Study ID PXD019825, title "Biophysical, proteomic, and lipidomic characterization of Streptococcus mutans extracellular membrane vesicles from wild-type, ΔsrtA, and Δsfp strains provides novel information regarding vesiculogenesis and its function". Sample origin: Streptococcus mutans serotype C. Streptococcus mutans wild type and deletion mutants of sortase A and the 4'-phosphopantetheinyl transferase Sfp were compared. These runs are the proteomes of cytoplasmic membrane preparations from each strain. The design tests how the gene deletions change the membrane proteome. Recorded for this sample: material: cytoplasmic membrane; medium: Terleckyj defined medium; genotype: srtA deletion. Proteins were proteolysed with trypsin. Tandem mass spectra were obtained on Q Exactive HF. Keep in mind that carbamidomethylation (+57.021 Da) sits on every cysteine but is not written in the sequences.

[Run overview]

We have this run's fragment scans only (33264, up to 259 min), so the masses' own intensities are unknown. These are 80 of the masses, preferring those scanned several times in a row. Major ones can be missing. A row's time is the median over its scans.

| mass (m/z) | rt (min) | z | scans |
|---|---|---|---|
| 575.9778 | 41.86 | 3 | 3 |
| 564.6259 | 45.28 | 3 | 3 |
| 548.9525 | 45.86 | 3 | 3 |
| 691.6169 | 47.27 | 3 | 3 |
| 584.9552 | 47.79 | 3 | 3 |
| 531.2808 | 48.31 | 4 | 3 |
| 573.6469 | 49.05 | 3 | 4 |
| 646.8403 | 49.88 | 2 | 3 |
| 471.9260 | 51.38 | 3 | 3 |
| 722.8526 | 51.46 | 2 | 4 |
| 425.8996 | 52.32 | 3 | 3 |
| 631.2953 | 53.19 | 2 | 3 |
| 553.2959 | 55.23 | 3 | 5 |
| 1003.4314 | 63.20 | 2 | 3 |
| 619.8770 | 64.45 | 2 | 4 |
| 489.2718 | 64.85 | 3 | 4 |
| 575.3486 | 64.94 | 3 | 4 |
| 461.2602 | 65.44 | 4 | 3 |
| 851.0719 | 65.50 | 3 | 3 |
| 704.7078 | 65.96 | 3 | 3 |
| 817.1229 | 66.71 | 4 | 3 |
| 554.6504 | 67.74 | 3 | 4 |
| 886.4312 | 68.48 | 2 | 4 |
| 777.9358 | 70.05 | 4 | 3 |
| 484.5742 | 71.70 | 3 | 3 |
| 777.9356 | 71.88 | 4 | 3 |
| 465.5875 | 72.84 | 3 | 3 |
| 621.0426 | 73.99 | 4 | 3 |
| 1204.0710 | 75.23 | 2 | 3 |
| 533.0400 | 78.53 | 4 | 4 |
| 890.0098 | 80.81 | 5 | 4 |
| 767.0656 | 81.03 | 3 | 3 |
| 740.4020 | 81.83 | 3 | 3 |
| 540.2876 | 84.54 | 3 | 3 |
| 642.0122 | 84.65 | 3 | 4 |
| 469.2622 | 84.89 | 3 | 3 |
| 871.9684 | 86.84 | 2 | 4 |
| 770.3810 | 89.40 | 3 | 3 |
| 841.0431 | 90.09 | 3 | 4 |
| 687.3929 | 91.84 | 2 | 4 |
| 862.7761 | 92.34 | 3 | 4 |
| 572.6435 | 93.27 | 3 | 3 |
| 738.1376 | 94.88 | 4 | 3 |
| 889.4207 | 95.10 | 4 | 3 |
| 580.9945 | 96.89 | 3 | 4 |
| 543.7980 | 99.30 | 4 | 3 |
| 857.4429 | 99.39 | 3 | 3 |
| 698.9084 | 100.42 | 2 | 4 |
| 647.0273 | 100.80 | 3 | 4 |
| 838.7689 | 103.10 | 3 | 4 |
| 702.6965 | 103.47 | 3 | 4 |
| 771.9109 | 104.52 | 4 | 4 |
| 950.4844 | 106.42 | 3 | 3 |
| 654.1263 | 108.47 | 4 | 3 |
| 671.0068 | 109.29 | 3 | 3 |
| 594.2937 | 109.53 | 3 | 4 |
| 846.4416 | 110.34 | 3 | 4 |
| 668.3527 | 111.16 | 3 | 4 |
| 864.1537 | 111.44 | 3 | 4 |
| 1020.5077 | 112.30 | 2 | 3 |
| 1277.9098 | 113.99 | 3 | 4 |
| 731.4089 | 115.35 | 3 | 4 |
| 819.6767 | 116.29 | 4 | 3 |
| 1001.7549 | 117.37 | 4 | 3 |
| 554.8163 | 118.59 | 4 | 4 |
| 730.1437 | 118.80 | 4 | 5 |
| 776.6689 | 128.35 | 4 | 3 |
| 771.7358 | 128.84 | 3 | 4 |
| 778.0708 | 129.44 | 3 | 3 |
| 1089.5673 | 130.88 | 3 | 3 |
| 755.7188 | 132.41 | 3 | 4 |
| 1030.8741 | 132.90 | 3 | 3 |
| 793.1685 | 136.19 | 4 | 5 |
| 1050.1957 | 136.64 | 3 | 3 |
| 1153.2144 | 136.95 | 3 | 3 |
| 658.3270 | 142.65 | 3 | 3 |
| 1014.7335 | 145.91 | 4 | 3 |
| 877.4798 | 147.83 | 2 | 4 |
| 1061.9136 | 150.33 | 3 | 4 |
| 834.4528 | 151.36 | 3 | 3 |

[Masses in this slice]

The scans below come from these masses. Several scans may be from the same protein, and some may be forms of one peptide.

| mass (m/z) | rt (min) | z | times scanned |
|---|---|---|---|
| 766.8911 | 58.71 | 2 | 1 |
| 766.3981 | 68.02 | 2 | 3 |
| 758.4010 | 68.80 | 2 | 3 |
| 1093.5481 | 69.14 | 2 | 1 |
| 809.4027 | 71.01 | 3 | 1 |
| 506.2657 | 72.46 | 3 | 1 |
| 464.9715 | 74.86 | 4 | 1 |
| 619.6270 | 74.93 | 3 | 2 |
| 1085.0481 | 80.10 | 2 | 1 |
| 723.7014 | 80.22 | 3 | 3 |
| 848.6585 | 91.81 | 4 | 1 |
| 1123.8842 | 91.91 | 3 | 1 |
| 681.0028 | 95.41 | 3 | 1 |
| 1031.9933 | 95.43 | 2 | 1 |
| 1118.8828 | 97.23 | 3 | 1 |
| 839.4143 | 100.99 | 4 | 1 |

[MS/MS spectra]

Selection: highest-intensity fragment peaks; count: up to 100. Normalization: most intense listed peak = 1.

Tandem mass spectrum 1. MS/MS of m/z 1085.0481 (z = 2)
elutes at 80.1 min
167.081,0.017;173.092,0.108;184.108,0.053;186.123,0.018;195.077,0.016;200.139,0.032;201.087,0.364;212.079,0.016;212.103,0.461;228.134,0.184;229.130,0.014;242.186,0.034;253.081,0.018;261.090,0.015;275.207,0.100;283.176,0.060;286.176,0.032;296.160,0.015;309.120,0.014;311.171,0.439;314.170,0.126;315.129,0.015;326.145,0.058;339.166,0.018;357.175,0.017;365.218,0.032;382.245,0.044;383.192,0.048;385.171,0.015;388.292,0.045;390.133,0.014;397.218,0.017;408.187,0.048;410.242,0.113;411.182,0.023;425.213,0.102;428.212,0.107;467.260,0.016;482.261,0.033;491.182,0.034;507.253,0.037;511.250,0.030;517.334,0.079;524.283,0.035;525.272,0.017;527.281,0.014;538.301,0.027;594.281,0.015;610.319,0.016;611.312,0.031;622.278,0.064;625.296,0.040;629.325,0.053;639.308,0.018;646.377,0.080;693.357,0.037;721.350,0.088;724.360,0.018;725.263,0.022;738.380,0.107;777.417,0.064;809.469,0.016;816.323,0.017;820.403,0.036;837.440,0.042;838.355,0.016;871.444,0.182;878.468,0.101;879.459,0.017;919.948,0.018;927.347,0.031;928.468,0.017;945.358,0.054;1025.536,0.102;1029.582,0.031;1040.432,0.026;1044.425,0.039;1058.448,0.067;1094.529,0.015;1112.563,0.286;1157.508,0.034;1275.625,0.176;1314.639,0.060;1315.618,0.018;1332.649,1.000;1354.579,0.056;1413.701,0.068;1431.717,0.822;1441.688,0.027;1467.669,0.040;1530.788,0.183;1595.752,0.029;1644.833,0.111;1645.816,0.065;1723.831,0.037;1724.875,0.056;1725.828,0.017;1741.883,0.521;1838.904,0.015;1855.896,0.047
Peptide call: AEINPNVVGYSFTMEEIKK
Certainty: 99%
Peak identities:
y11 1332.649
y12 1431.717
y15 1741.883
int NP 212.103
int PNV 311.171
b2 201.087
y9 1112.563
int IN 228.134
y13 1530.788
y15++ 871.444
y10 1275.625
b3 314.170
int PNVV 410.242
y14 1644.833
a2 173.092
b7 738.380
b4 428.212
int NPNV 425.213
y8 1025.536
y7 878.468
y2 275.207
b7-NH3 721.350
y5 646.377
y4 517.334
y12-H2O 1413.701
y6 777.417
b6-NH3 622.278
y11-H2O 1314.639
int NPN 326.145
int NP-CO 184.108
y3 388.292
b8 837.440
b5-H2O 507.253
int IK 242.186
int TMEE 491.182
int IN-CO 200.139
a3 286.176
a6 611.312
b4-NH3 411.182
y16-NH3++ 919.948
y11-NH3 1315.618
int EIN-H2O 339.166
b6 639.308
b5 525.272
int EIN 357.175
y16++ 928.468
int PNVVG 467.260
b3-H2O 296.160
int ME 261.090
y16-NH3 1838.904
int MEE 390.133

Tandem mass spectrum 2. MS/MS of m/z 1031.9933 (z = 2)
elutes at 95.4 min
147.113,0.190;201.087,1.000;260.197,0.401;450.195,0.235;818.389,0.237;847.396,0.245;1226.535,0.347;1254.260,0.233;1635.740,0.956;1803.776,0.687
Peptide call: AEINPNVVGYSFTMEEIK + a sodium ion in place of a proton (+21.982 Da) (site open)
Certainty: 40%
Also possible: another sequence or form (confidence 60%)
Peak identities:
b2 201.087
b16 1803.776
y2 260.197
y10 1226.535
y14++ 818.389
y1 147.113

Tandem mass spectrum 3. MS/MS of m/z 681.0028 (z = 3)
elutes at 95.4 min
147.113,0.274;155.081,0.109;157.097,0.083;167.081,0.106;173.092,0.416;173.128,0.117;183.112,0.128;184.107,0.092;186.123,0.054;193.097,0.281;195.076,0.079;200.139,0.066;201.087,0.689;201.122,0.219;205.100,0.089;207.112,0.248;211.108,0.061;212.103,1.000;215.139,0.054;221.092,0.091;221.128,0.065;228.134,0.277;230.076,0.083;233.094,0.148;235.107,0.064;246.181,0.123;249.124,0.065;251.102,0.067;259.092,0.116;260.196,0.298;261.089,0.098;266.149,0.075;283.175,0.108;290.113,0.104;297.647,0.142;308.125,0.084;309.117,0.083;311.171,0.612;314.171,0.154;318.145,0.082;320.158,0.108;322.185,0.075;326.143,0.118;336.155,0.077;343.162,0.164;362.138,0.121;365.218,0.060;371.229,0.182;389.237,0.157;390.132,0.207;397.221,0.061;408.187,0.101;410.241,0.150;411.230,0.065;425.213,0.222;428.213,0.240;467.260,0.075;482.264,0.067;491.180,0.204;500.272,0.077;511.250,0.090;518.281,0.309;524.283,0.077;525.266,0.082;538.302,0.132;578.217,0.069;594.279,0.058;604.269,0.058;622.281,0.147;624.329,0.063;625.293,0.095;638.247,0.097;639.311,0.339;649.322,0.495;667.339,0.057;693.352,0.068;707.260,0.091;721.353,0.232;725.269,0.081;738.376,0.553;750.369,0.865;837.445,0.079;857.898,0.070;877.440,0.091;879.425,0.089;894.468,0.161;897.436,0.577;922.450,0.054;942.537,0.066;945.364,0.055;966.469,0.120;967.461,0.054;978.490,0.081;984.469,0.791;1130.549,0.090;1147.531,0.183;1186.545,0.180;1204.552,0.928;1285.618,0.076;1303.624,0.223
Compared with scan 1, the neutral mass is about 128.10 Da lighter. The peaks in common include that scan's b2, b3, b4, b5, b6, b7 and b8. Shifted by that mass: scan 1's y2 to 147.113 (y1 here), y3 to 260.196 (y2 here), y4 to 389.237 (y3 here), y5 to 518.281 (y4 here), y6 to 649.322 (y5 here).
Peptide call: AEINPNVVGYSFTMEEIK
Certainty: 99%
Peak identities:
int NP 212.103
y10 1204.552
y6 750.369
y8 984.469
b2 201.087
int PNV 311.171
y7 897.436
b7 738.376
y5 649.322
a2 173.092
b6 639.311
y4 518.281
y2 260.196
int GY-CO 193.097
int IN 228.134
y1 147.113
int SF-CO 207.112
b4 428.213
b7-NH3 721.353
y11 1303.624
int NPNV 425.213
int MEE 390.132
int TMEE 491.180
y9 1147.531
y3-H2O 371.229
y10-H2O 1186.545
b9 894.468
y3 389.237
b3 314.171
int PNVV 410.241
int TM 233.094
b6-NH3 622.281
int TME 362.138
int NPN 326.143
int EE 259.092
int VGY 320.158
int GYS-H2O 290.113
int ME 261.089
int NP-CO 184.107
int GY 221.092
b9-NH3 877.440
int TM-CO 205.100
y7-H2O 879.425
int GYS 308.125
int VG 157.097
int SFT-H2O 318.145
b5 525.266
b8 837.445
y4-H2O 500.272
int SFT 336.155
y11-H2O 1285.618
int PNVVG 467.260
int YS 251.102
int IN-CO 200.139
int FT-CO 221.128
int FT 249.124
int SF 235.107

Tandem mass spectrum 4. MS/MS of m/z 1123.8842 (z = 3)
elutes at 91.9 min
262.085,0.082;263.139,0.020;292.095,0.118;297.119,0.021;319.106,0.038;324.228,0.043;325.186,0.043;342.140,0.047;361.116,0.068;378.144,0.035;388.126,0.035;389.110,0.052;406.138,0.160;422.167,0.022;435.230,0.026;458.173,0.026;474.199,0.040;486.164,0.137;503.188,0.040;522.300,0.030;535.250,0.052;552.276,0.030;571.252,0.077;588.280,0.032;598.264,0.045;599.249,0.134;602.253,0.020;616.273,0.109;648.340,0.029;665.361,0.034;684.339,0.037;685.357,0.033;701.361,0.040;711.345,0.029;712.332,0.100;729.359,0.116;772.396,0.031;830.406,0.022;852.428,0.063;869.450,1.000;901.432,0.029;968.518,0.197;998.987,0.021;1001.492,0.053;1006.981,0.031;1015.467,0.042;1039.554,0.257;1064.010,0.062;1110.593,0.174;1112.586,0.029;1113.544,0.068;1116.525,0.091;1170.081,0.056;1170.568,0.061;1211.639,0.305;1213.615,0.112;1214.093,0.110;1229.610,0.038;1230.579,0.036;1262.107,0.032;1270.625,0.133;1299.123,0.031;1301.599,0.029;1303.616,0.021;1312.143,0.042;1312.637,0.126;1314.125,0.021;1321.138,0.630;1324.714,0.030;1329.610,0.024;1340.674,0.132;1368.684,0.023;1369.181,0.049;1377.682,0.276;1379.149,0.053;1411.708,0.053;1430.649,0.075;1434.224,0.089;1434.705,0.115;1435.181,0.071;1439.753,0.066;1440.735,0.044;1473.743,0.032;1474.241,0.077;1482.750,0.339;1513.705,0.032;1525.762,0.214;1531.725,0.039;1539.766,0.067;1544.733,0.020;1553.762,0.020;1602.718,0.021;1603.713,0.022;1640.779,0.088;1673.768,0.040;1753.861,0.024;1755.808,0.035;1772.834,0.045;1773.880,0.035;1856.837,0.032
Peptide call: SGM[+15.9949]NPLITNSLVNRTDDNAETAAVPSYSFIR
Certainty: 99%
Peak identities:
y7 869.450
y24++ 1321.138
y27++ 1482.750
y11 1211.639
y25++ 1377.682
y9 1039.554
y14 1525.762
y8 968.518
y10 1110.593
b4 406.138
b5-NH3 486.164
b6-NH3 599.249
y23++ 1270.625
y12 1340.674
y24-NH3++ 1312.637
b3 292.095
b7 729.359
b6 616.273
b7-NH3 712.332
y26++ 1434.224
y15 1640.779
int M[+15.9949]N 262.085
y27-NH3++ 1474.241
y20++ 1113.544
y28++ 1539.766
y7-NH3 852.428
y19++ 1064.010
y21++ 1170.081
y13 1411.708
b4-NH3 389.110
y25-NH3++ 1369.181
b4-CH4SO 342.140
b6-H2O 598.264
int PLI 324.228
int NPL 325.186
y24-H2O++ 1312.143
b19++ 1015.467
a7 701.361
b5 503.188
int GM[+15.9949]N 319.106
a4 378.144
y16 1755.808
b4-H2O 388.126
b7-CH4SO 665.361
y5 685.357
y23-NH3++ 1262.107
y27-H2O++ 1473.743
y17 1856.837
a6 588.280
y18++ 1006.981
y6 772.396
y4 522.300
b6-CH4SO 552.276
b7-H2O 711.345
y7++ 435.230
y25-H2O++ 1368.684
b8 830.406

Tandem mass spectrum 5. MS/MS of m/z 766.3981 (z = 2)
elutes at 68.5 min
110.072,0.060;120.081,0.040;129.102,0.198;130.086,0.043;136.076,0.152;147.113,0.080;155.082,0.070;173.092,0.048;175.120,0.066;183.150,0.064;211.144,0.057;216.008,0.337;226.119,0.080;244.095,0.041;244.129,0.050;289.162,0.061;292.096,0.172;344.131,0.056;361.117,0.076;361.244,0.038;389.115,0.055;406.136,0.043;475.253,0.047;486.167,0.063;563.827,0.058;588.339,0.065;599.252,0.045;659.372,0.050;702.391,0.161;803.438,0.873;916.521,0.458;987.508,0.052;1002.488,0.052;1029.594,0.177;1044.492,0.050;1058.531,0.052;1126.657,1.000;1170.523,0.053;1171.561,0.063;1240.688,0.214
Relative to scan 4, the neutral mass is about 1837.85 Da lighter. Shared peaks include that scan's b3 and b4. Shifted by that mass, divided by the ion's charge: scan 4's y27++ to 563.827 (y10++ here).
Peptide call: SGM[+15.9949]NPLITNSLVNR
Certainty: 99%
Peak identities:
y10 1126.657
y7 803.438
y8 916.521
y11 1240.688
y9 1029.594
b3 292.096
y6 702.391
y1 175.120
y5 588.339
int PL-CO 183.150
b5-NH3 486.167
y2 289.162
y10++ 563.827
int PL 211.144
b4-NH3 389.115
b6-NH3 599.252
b4 406.136

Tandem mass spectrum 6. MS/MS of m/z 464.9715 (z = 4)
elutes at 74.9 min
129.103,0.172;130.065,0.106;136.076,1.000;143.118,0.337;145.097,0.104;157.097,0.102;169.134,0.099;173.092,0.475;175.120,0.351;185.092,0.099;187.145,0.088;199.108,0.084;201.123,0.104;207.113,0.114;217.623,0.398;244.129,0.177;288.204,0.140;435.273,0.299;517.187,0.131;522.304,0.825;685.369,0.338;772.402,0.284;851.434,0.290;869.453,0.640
Compared with scan 4, this peptide measures about 1512.77 Da lighter. Shared peaks include that scan's y4, y5, y6 and y7.
Peptide call: TDDNAETAAVPSYSFIR
Certainty: 99%
Peak identities:
imm. Y 136.076
y4 522.304
y7 869.453
int TA 173.092
y1 175.120
y5 685.369
y3 435.273
y6 772.402
int TAA 244.129
y2 288.204
b5 517.187
int TA-CO 145.097
int PS-CO 157.097
int PS 185.092

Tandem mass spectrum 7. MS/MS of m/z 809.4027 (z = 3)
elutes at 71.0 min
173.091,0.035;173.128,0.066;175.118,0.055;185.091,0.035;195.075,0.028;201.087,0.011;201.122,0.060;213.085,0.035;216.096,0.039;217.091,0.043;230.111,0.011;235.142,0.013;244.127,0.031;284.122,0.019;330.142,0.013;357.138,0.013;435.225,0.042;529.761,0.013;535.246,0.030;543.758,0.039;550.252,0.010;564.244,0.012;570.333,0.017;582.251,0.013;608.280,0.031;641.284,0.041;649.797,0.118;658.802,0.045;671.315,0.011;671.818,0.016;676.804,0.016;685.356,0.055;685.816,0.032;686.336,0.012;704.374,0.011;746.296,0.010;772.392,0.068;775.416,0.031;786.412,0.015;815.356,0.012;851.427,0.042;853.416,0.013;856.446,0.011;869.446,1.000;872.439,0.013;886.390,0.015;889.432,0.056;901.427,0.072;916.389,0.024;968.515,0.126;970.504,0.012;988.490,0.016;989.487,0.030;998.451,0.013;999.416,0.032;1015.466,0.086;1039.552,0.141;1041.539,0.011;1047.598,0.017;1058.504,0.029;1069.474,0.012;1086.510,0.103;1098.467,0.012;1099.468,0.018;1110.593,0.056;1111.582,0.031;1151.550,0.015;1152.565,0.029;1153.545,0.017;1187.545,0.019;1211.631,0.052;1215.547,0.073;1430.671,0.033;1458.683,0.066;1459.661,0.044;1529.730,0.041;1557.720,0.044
Relative to scan 6, this peptide measures about 569.33 Da heavier. Shared peaks include that scan's y1, y5, y6 and y7. Shifted by that mass: that scan's b5 to 1086.510 (b10 here).
Peptide call: SLVNRTDDNAETAAVPSYSFIR
Certainty: 99%
Peak identities:
y7 869.446
y9 1039.552
y8 968.515
b12-H2O++ 649.797
b10 1086.510
b9 1015.466
b11 1215.547
b8 901.427
y6 772.392
b14 1458.683
a2 173.128
b2 201.122
y10 1110.593
y1 175.118
y5 685.356
y11 1211.631
b12++ 658.802
b15 1557.720
y7-H2O 851.427
y7++ 435.225
b10++ 543.758
int PS 185.091
int TA 173.091
a14 1430.671
b13-NH3++ 685.816
b11++ 608.280
int TAA 244.127
b10-NH3++ 535.246
b5 570.333
b7 786.412
b9-NH3 998.451
int PSYSF 582.251
b10-NH3 1069.474
int AE 201.087

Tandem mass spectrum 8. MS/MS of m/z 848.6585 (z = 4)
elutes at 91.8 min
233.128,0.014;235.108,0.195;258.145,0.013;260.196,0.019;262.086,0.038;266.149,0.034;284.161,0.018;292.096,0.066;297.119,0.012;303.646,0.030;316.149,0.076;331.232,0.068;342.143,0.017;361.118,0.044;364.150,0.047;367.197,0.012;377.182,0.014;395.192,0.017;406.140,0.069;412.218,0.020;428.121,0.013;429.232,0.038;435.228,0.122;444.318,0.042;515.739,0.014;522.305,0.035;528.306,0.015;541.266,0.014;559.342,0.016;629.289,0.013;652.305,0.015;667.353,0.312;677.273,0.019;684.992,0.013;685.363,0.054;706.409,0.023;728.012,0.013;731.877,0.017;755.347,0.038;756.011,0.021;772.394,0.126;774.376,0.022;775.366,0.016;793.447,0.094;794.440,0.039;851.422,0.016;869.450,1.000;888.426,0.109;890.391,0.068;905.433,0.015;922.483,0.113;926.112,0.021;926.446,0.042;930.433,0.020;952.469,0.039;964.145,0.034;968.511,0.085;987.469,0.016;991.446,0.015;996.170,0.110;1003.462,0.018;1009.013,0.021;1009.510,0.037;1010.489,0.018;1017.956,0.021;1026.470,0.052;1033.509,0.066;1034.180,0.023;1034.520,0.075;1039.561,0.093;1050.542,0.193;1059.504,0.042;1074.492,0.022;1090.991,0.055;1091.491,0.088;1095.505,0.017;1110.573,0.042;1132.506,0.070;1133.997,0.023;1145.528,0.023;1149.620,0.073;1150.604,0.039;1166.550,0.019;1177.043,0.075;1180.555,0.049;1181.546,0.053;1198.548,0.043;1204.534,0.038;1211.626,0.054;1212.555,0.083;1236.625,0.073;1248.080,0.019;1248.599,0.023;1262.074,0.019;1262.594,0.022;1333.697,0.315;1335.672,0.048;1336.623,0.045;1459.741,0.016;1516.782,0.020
Peptide call: SGM[+15.9949]NPLITNSLVNRTDDNAETAAVPSYSFIR and a sodium ion in place of a proton (+21.982 Da), position not fixed by the fragments
Certainty: 40%
Also possible: another sequence or form (confidence 60%)
Peak identities:
y7 869.450
y5-H2O 667.353
int SF 235.108
y6 772.394
y7++ 435.228
y27+++ 996.170
y24+++ 888.426
y9 1039.561
b20++ isotope 1091.491
y8 968.511
b23++ 1212.555
y28+++ isotope 1034.520
b22++ 1177.043
b21-H2O++ 1132.506
b4 406.140
b3 292.096
b20++ 1090.991
y11 1211.626
y5 685.363
b9-H2O 926.446
y10 1110.573
int M[+15.9949]N 262.086
y4 522.305
int VPS-H2O 266.149
y28+++ 1034.180
y14++ 774.376
y25+++ 926.112
b24++ 1262.074
int VPS 284.161
b4-CH4SO 342.143

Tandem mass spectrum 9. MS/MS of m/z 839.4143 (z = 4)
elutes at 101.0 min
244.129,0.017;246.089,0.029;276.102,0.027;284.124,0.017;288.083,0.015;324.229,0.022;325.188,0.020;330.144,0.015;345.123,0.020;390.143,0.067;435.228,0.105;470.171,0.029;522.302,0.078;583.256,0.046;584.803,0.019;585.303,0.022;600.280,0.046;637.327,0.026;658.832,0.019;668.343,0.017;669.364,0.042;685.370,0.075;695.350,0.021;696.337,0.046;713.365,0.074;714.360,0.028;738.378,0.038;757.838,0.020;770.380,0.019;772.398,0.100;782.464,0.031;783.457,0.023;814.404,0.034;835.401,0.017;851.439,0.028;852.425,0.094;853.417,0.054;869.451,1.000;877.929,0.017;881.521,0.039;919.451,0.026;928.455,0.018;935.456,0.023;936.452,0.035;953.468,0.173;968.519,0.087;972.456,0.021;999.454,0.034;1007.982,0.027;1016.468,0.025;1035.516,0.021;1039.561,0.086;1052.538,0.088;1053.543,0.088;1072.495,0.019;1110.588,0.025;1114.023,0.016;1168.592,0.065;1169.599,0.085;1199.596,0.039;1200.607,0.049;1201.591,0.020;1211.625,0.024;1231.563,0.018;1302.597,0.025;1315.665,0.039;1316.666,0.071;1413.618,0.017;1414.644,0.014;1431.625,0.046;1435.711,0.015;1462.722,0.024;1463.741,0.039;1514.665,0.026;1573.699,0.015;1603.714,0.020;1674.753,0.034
Peptide call: SGMNPLITNSLVN[+0.9840]RTDDNAETAAVPSYSFIR
Certainty: 35%
Also possible: SGMNPLITNSLVNRTDDN[+0.9840]AETAAVPSYSFIR (confidence 35%); SGMNPLITN[+0.9840]SLVNRTDDNAETAAVPSYSFIR (confidence 20%)
The peaks do not settle the modification site.
Peak identities (best match):
y7 869.451
y7++ 435.228
y6 772.398
y7-NH3 852.425
y8 968.519
y9 1039.561
y4 522.302
y5 685.370
b7 713.365
b4 390.143
b6 600.280
b7-NH3 696.337
b6-NH3 583.256
b8 814.404
b19-NH3++ 999.454
b5-NH3 470.171
int MN 246.089
y7-H2O 851.439
b19++ 1007.982
b3 276.102
y10 1110.588
y11 1211.625
int PLI 324.229
b7-H2O 695.350
b18++ 972.456
int NPL 325.188
b20++ 1072.495
b9 928.455
int TAA 244.129
y5-NH3 668.343
y20++ 1114.023

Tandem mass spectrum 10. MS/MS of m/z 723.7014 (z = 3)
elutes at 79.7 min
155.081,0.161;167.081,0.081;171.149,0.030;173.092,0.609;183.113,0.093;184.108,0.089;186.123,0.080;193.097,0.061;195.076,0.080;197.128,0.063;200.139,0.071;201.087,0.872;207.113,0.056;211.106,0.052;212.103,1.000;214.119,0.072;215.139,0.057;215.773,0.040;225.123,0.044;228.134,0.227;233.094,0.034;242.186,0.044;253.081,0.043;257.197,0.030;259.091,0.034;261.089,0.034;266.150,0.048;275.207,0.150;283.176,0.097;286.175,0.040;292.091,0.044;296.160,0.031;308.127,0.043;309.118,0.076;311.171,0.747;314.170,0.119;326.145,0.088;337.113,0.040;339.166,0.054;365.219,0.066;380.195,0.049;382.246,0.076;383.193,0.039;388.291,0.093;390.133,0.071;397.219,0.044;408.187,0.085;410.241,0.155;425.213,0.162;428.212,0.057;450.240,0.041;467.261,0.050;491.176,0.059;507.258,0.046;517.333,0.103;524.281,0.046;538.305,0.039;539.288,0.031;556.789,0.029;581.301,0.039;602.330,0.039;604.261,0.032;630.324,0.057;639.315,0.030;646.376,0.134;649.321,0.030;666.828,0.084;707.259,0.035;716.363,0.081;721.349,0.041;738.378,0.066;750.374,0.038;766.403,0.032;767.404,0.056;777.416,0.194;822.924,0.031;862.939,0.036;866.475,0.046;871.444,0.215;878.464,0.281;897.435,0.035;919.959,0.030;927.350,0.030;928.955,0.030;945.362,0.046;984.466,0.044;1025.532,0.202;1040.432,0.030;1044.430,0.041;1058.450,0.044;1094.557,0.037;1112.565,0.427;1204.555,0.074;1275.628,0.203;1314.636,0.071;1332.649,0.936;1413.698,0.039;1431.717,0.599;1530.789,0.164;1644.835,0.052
The same neutral mass as scan 1, in a different charge state and at about the same time. The peaks in common include scan 1's y8, y9, y10, y11, y12, y13, y14 and y15++.
Peptide call: AEINPNVVGYSFTMEEIKK
Certainty: 99%
Peak identities:
int NP 212.103
y11 1332.649
b2 201.087
int PNV 311.171
a2 173.092
y12 1431.717
y9 1112.565
y7 878.464
int IN 228.134
y15++ 871.444
y10 1275.628
y8 1025.532
y6 777.416
y13 1530.789
int NPNV 425.213
int PNVV 410.241
y2 275.207
y5 646.376
b3 314.170
y4 517.333
y3 388.291
int NP-CO 184.108
int NPN 326.145
y11++ 666.828
y12++ 716.363
int NV-CO 186.123
int NV 214.119
y11-H2O 1314.636
int IN-CO 200.139
int MEE 390.133
b7 738.378
int PNVVGY 630.324
b4 428.212
y14 1644.835
int PNVVG 467.261
b5-H2O 507.258
int IK 242.186
b7-NH3 721.349
a3 286.175
y12-H2O 1413.698
y9-H2O 1094.557
y15-NH3++ 862.939
int ME 261.089
int TM 233.094
int EE 259.091
b3-H2O 296.160
y14++ 822.924
b6 639.315
y16-NH3++ 919.959
y2-H2O 257.197
y9++ 556.789

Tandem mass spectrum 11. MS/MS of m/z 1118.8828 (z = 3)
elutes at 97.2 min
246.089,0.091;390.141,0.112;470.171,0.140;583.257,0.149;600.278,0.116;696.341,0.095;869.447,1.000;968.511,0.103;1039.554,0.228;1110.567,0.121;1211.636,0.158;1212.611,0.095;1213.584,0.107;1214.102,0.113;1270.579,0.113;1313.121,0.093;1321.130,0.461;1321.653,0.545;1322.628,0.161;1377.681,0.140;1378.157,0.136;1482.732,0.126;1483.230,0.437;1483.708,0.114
Peptide call: SGMNPLITNSLVNRTDDNAETAAVPSYSFIR with an M+1 precursor
Certainty: 80%
Also possible: another sequence or form (confidence 20%)
Peak identities:
y7 869.447
y24++ 1321.130
y27++ isotope 1483.230
y9 1039.554
y11 1211.636
b6-NH3 583.257
b5-NH3 470.171
y25++ 1377.681
y27++ 1482.732
b11-H2O 1110.567
b6 600.278
b4 390.141
y22++ 1213.584
y8 968.511
b7-NH3 696.341
int MN 246.089

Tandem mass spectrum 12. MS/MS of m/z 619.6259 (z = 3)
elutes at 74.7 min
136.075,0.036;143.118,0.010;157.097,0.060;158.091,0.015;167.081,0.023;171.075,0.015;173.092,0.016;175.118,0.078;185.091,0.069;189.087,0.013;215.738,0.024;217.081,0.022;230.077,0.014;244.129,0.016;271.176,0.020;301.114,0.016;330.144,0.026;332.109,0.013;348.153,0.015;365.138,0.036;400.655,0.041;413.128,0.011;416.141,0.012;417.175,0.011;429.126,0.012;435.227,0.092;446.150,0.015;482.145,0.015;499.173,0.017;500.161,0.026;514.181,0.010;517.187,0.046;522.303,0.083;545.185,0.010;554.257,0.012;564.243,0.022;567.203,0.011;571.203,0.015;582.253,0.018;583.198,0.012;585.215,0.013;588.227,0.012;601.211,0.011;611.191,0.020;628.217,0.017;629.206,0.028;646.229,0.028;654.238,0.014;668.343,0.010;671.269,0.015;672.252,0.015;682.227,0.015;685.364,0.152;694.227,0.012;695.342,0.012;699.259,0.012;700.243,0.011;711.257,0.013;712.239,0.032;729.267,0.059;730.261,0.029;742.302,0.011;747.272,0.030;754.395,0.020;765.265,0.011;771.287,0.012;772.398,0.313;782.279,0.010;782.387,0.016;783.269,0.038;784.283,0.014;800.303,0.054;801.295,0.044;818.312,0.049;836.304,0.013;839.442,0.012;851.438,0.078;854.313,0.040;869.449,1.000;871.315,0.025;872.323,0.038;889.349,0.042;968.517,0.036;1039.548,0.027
Same neutral mass as scan 6, in a different charge state and at about the same time. Recurring here: scan 6's b5, y1, y4, y5, y6 and y7.
Peptide call: TDDNAETAAVPSYSFIR
Certainty: 99%
Peak identities:
y7 869.449
y6 772.398
y5 685.364
y7++ 435.227
y4 522.303
y7-H2O 851.438
y1 175.118
int PS 185.091
int PS-CO 157.097
b7-H2O 729.267
b8-H2O 800.303
b8 818.312
b5 517.187
b8-NH3 801.295
b9 889.349
b9-NH3 872.323
imm. Y 136.075
y8 968.517
b7 747.272
b6-NH3 629.206
b6 646.229
y9 1039.548
int PSY-H2O 330.144
b5-NH3 500.161
int PS-H2O 167.081
b2 217.081
y2-NH3 271.176
y6-H2O 754.395
int PSYSF 582.253
b6-H2O 628.217
b5-H2O 499.173
int TAA 244.129
int DNA 301.114
int TA 173.092
b4 446.150
int PSY 348.153
y1-NH3 158.091
int DN 230.077
a2 189.087
b3 332.109
int PSYSFI 695.342
int DDNA 416.141
b4-NH3 429.126
y5-NH3 668.343

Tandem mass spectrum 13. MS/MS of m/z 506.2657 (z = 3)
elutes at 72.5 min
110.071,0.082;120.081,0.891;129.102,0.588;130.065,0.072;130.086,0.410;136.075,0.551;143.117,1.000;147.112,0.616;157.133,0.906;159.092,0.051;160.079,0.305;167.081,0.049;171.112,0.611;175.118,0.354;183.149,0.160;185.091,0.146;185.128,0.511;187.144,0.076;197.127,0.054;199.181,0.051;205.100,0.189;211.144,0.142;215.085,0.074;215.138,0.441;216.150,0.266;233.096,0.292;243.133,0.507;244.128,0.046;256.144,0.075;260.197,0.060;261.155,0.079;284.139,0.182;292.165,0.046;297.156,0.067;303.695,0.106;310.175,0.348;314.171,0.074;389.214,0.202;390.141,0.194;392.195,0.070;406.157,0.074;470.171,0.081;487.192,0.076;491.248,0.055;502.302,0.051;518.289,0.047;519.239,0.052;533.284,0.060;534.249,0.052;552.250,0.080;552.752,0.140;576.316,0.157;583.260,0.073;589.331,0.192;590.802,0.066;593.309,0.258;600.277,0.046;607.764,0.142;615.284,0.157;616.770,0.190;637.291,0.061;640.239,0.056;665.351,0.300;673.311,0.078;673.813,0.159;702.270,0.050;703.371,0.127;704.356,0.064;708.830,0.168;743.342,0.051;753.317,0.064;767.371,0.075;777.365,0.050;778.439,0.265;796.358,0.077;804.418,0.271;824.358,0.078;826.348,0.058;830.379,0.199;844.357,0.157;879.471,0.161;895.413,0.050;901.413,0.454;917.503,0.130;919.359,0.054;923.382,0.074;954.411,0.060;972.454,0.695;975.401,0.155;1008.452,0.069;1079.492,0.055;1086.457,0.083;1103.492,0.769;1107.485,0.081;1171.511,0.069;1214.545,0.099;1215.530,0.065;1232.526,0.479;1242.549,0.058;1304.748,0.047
Peptide call: SGMNPLITNSLVN[+0.9840]R
Certainty: 90%
Peak identities:
y1 175.118
y7 804.418
y3 389.214
b4 390.141
y5 589.331
y8 917.503
y6 703.371
b5-NH3 470.171
b5 487.192
b6-NH3 583.260
y4 502.302
b6 600.277

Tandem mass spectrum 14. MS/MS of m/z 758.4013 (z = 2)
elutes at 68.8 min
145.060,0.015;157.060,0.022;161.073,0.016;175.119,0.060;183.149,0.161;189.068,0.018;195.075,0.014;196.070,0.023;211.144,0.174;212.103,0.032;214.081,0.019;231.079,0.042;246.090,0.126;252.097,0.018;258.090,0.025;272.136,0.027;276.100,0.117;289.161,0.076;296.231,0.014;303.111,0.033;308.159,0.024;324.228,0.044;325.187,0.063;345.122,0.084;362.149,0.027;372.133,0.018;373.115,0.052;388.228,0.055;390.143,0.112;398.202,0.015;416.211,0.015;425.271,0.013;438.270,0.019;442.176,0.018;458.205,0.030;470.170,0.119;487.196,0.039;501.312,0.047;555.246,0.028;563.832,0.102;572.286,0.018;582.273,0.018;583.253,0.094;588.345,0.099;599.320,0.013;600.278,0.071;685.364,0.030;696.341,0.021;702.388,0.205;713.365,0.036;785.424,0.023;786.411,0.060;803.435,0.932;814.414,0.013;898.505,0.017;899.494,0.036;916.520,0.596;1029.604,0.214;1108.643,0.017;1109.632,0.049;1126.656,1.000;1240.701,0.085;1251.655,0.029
Relative to scan 13, this peptide measures about 0.99 Da lighter. The peaks in common include that scan's b4, b5, b6 and y1. Shifted by that mass: that scan's y3 to 388.228, y4 to 501.312, y5 to 588.345, y6 to 702.388, y7 to 803.435.
Peptide call: SGMNPLITNSLVNR
Certainty: 99%
Peak identities:
y10 1126.656
y7 803.435
y8 916.520
y9 1029.604
y6 702.388
int PL 211.144
int PL-CO 183.149
int MN 246.090
b5-NH3 470.170
b3 276.100
b4 390.143
y10++ 563.832
y5 588.345
b6-NH3 583.253
y11 1240.701
y2 289.161
b6 600.278
int NPL 325.187
y1 175.119
y7-NH3 786.411
y3 388.228
b4-NH3 373.115
y10-NH3 1109.632
y4 501.312
int PLI 324.228
b5 487.196
y8-NH3 899.494
b7 713.365
int GMN 303.111
int NP 212.103
y6-NH3 685.364
y2-NH3 272.136
a4 362.149
b3-H2O 258.090
y7-H2O 785.424
b7-NH3 696.341
int NPLI 438.270
int GM 189.068
a6 572.286
b6-H2O 582.273
b4-H2O 372.133
y8-H2O 898.505
y10-H2O 1108.643
int GM-CO 161.073
int ITNS 416.211
b2 145.060
b8 814.414

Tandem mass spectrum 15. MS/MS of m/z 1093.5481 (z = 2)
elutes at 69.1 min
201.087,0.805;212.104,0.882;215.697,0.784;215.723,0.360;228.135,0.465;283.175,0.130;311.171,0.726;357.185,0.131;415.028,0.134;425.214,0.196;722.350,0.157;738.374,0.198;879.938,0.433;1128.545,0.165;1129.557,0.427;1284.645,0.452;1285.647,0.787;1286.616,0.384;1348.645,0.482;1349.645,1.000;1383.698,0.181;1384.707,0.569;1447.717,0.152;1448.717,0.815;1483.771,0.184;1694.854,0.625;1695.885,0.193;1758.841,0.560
Peptide call: AEINPNVVGYSFTM[+15.9949]EEIKK with an M+1 precursor
Certainty: 50%
Also possible: AEINPN[+0.9840]VVGYSFTM[+15.9949]EEIKK (confidence 5%); another sequence or form (confidence 45%)
The 1 Da shift has two readings: isotope or deamidation.
Peak identities (best match):
y11 isotope 1349.645
y12 isotope 1448.717
b2 201.087
y11-CH4SO isotope 1285.647
y11 1348.645
y11-CH4SO 1284.645
y9 isotope 1129.557
b7 738.374
y9 1128.545
y12 1447.717

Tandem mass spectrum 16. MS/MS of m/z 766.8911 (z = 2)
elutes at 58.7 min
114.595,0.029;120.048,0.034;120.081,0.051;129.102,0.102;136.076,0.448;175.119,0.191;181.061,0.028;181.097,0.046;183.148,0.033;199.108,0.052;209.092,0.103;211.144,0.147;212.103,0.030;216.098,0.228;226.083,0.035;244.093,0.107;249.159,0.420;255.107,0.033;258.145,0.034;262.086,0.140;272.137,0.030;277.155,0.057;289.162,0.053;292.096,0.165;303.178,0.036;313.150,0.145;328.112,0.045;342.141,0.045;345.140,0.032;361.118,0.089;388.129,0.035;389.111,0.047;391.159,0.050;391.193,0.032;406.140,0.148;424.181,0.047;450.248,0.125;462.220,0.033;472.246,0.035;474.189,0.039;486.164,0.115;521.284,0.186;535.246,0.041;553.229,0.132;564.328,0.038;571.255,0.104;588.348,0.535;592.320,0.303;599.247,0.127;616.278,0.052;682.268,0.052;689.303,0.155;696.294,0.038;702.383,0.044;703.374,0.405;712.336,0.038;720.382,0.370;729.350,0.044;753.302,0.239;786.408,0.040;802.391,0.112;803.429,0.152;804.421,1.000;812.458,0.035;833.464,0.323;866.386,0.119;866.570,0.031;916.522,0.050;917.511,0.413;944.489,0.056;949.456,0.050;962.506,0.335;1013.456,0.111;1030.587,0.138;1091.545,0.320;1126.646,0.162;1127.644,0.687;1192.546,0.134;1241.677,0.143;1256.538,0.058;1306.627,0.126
Compared with scan 5, the neutral mass is about 0.99 Da heavier. Shared peaks include that scan's b3, b4, y1, y2 and y5. Shifted by that mass: scan 5's y6 to 703.374, y7 to 804.421, y8 to 917.511, y9 to 1030.587, y10 to 1127.644.
Peptide call: SGM[+15.9949]NPLITN[+0.9840]SLVNR
Certainty: 99%
Peak identities:
y7 804.421
y10 1127.644
y5 588.348
y8 917.511
y6 703.374
y1 175.119
b3 292.096
b4 406.140
int PL 211.144
y11 1241.677
int M[+15.9949]N 262.086
y9 1030.587
b6-NH3 599.247
y8-H2O++ 450.248
b5-NH3 486.164
y2 289.162
b6 616.278
b4-NH3 389.111
b4-CH4SO 342.141
b7 729.350
y7-H2O 786.408
y10++ 564.328
b7-NH3 712.336
b4-H2O 388.129
int PL-CO 183.148
int NP 212.103
y2-NH3 272.137

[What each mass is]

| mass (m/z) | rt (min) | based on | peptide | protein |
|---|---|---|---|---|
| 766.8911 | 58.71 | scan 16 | SGM[+15.9949]NPLITN[+0.9840]SLVNR | gtfB (or a close relative) |
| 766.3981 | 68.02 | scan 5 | SGM[+15.9949]NPLITNSLVNR | gtfB (or a close relative) |
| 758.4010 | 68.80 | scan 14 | SGMNPLITNSLVNR | gtfB (or a close relative) |
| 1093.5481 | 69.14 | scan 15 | AEINPNVVGYSFTM[+15.9949]EEIKK with an M+1 precursor (uncertain) | gtfB (or a close relative), if the peptide is right |
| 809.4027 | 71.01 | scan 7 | SLVNRTDDNAETAAVPSYSFIR | gtfB (or a close relative) |
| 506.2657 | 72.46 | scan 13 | SGMNPLITNSLVN[+0.9840]R | gtfB (or a close relative) |
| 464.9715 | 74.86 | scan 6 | TDDNAETAAVPSYSFIR | gtfB (or a close relative) |
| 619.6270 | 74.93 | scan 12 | TDDNAETAAVPSYSFIR | gtfB (or a close relative) |
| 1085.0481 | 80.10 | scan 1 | AEINPNVVGYSFTMEEIKK | gtfB (or a close relative) |
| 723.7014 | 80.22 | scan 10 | AEINPNVVGYSFTMEEIKK | gtfB (or a close relative) |
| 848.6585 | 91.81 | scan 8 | SGM[+15.9949]NPLITNSLVNRTDDNAETAAVPSYSFIR + a sodium ion in place of a proton (+21.982 Da) (site open) (only a guess) | gtfB (or a close relative), if the peptide is right |
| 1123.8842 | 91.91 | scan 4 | SGM[+15.9949]NPLITNSLVNRTDDNAETAAVPSYSFIR | gtfB (or a close relative) |
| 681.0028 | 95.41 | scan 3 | AEINPNVVGYSFTMEEIK | gtfB (or a close relative) |
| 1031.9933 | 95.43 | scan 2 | AEINPNVVGYSFTMEEIK + a sodium ion in place of a proton (+21.982 Da) (site open) (only a guess) | gtfB (or a close relative), if the peptide is right |
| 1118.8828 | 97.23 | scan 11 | SGMNPLITNSLVNRTDDNAETAAVPSYSFIR with an M+1 precursor (uncertain) | gtfB (or a close relative), if the peptide is right |
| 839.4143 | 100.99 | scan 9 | SGMNPLITNSLVN[+0.9840]RTDDNAETAAVPSYSFIR (site uncertain) | gtfB (or a close relative) |

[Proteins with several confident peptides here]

- Scans 1, 3, 4, 5, 6, 7, 9, 10, 12, 13, 14 and 16: 6 peptides of Glucosyltransferase-I (gtfB, P08987). These scans cover residues 529-559 and 575-593 of its 1476 residues. Each could also come from a close relative. Scans 2, 8, 11 and 15 may belong here too.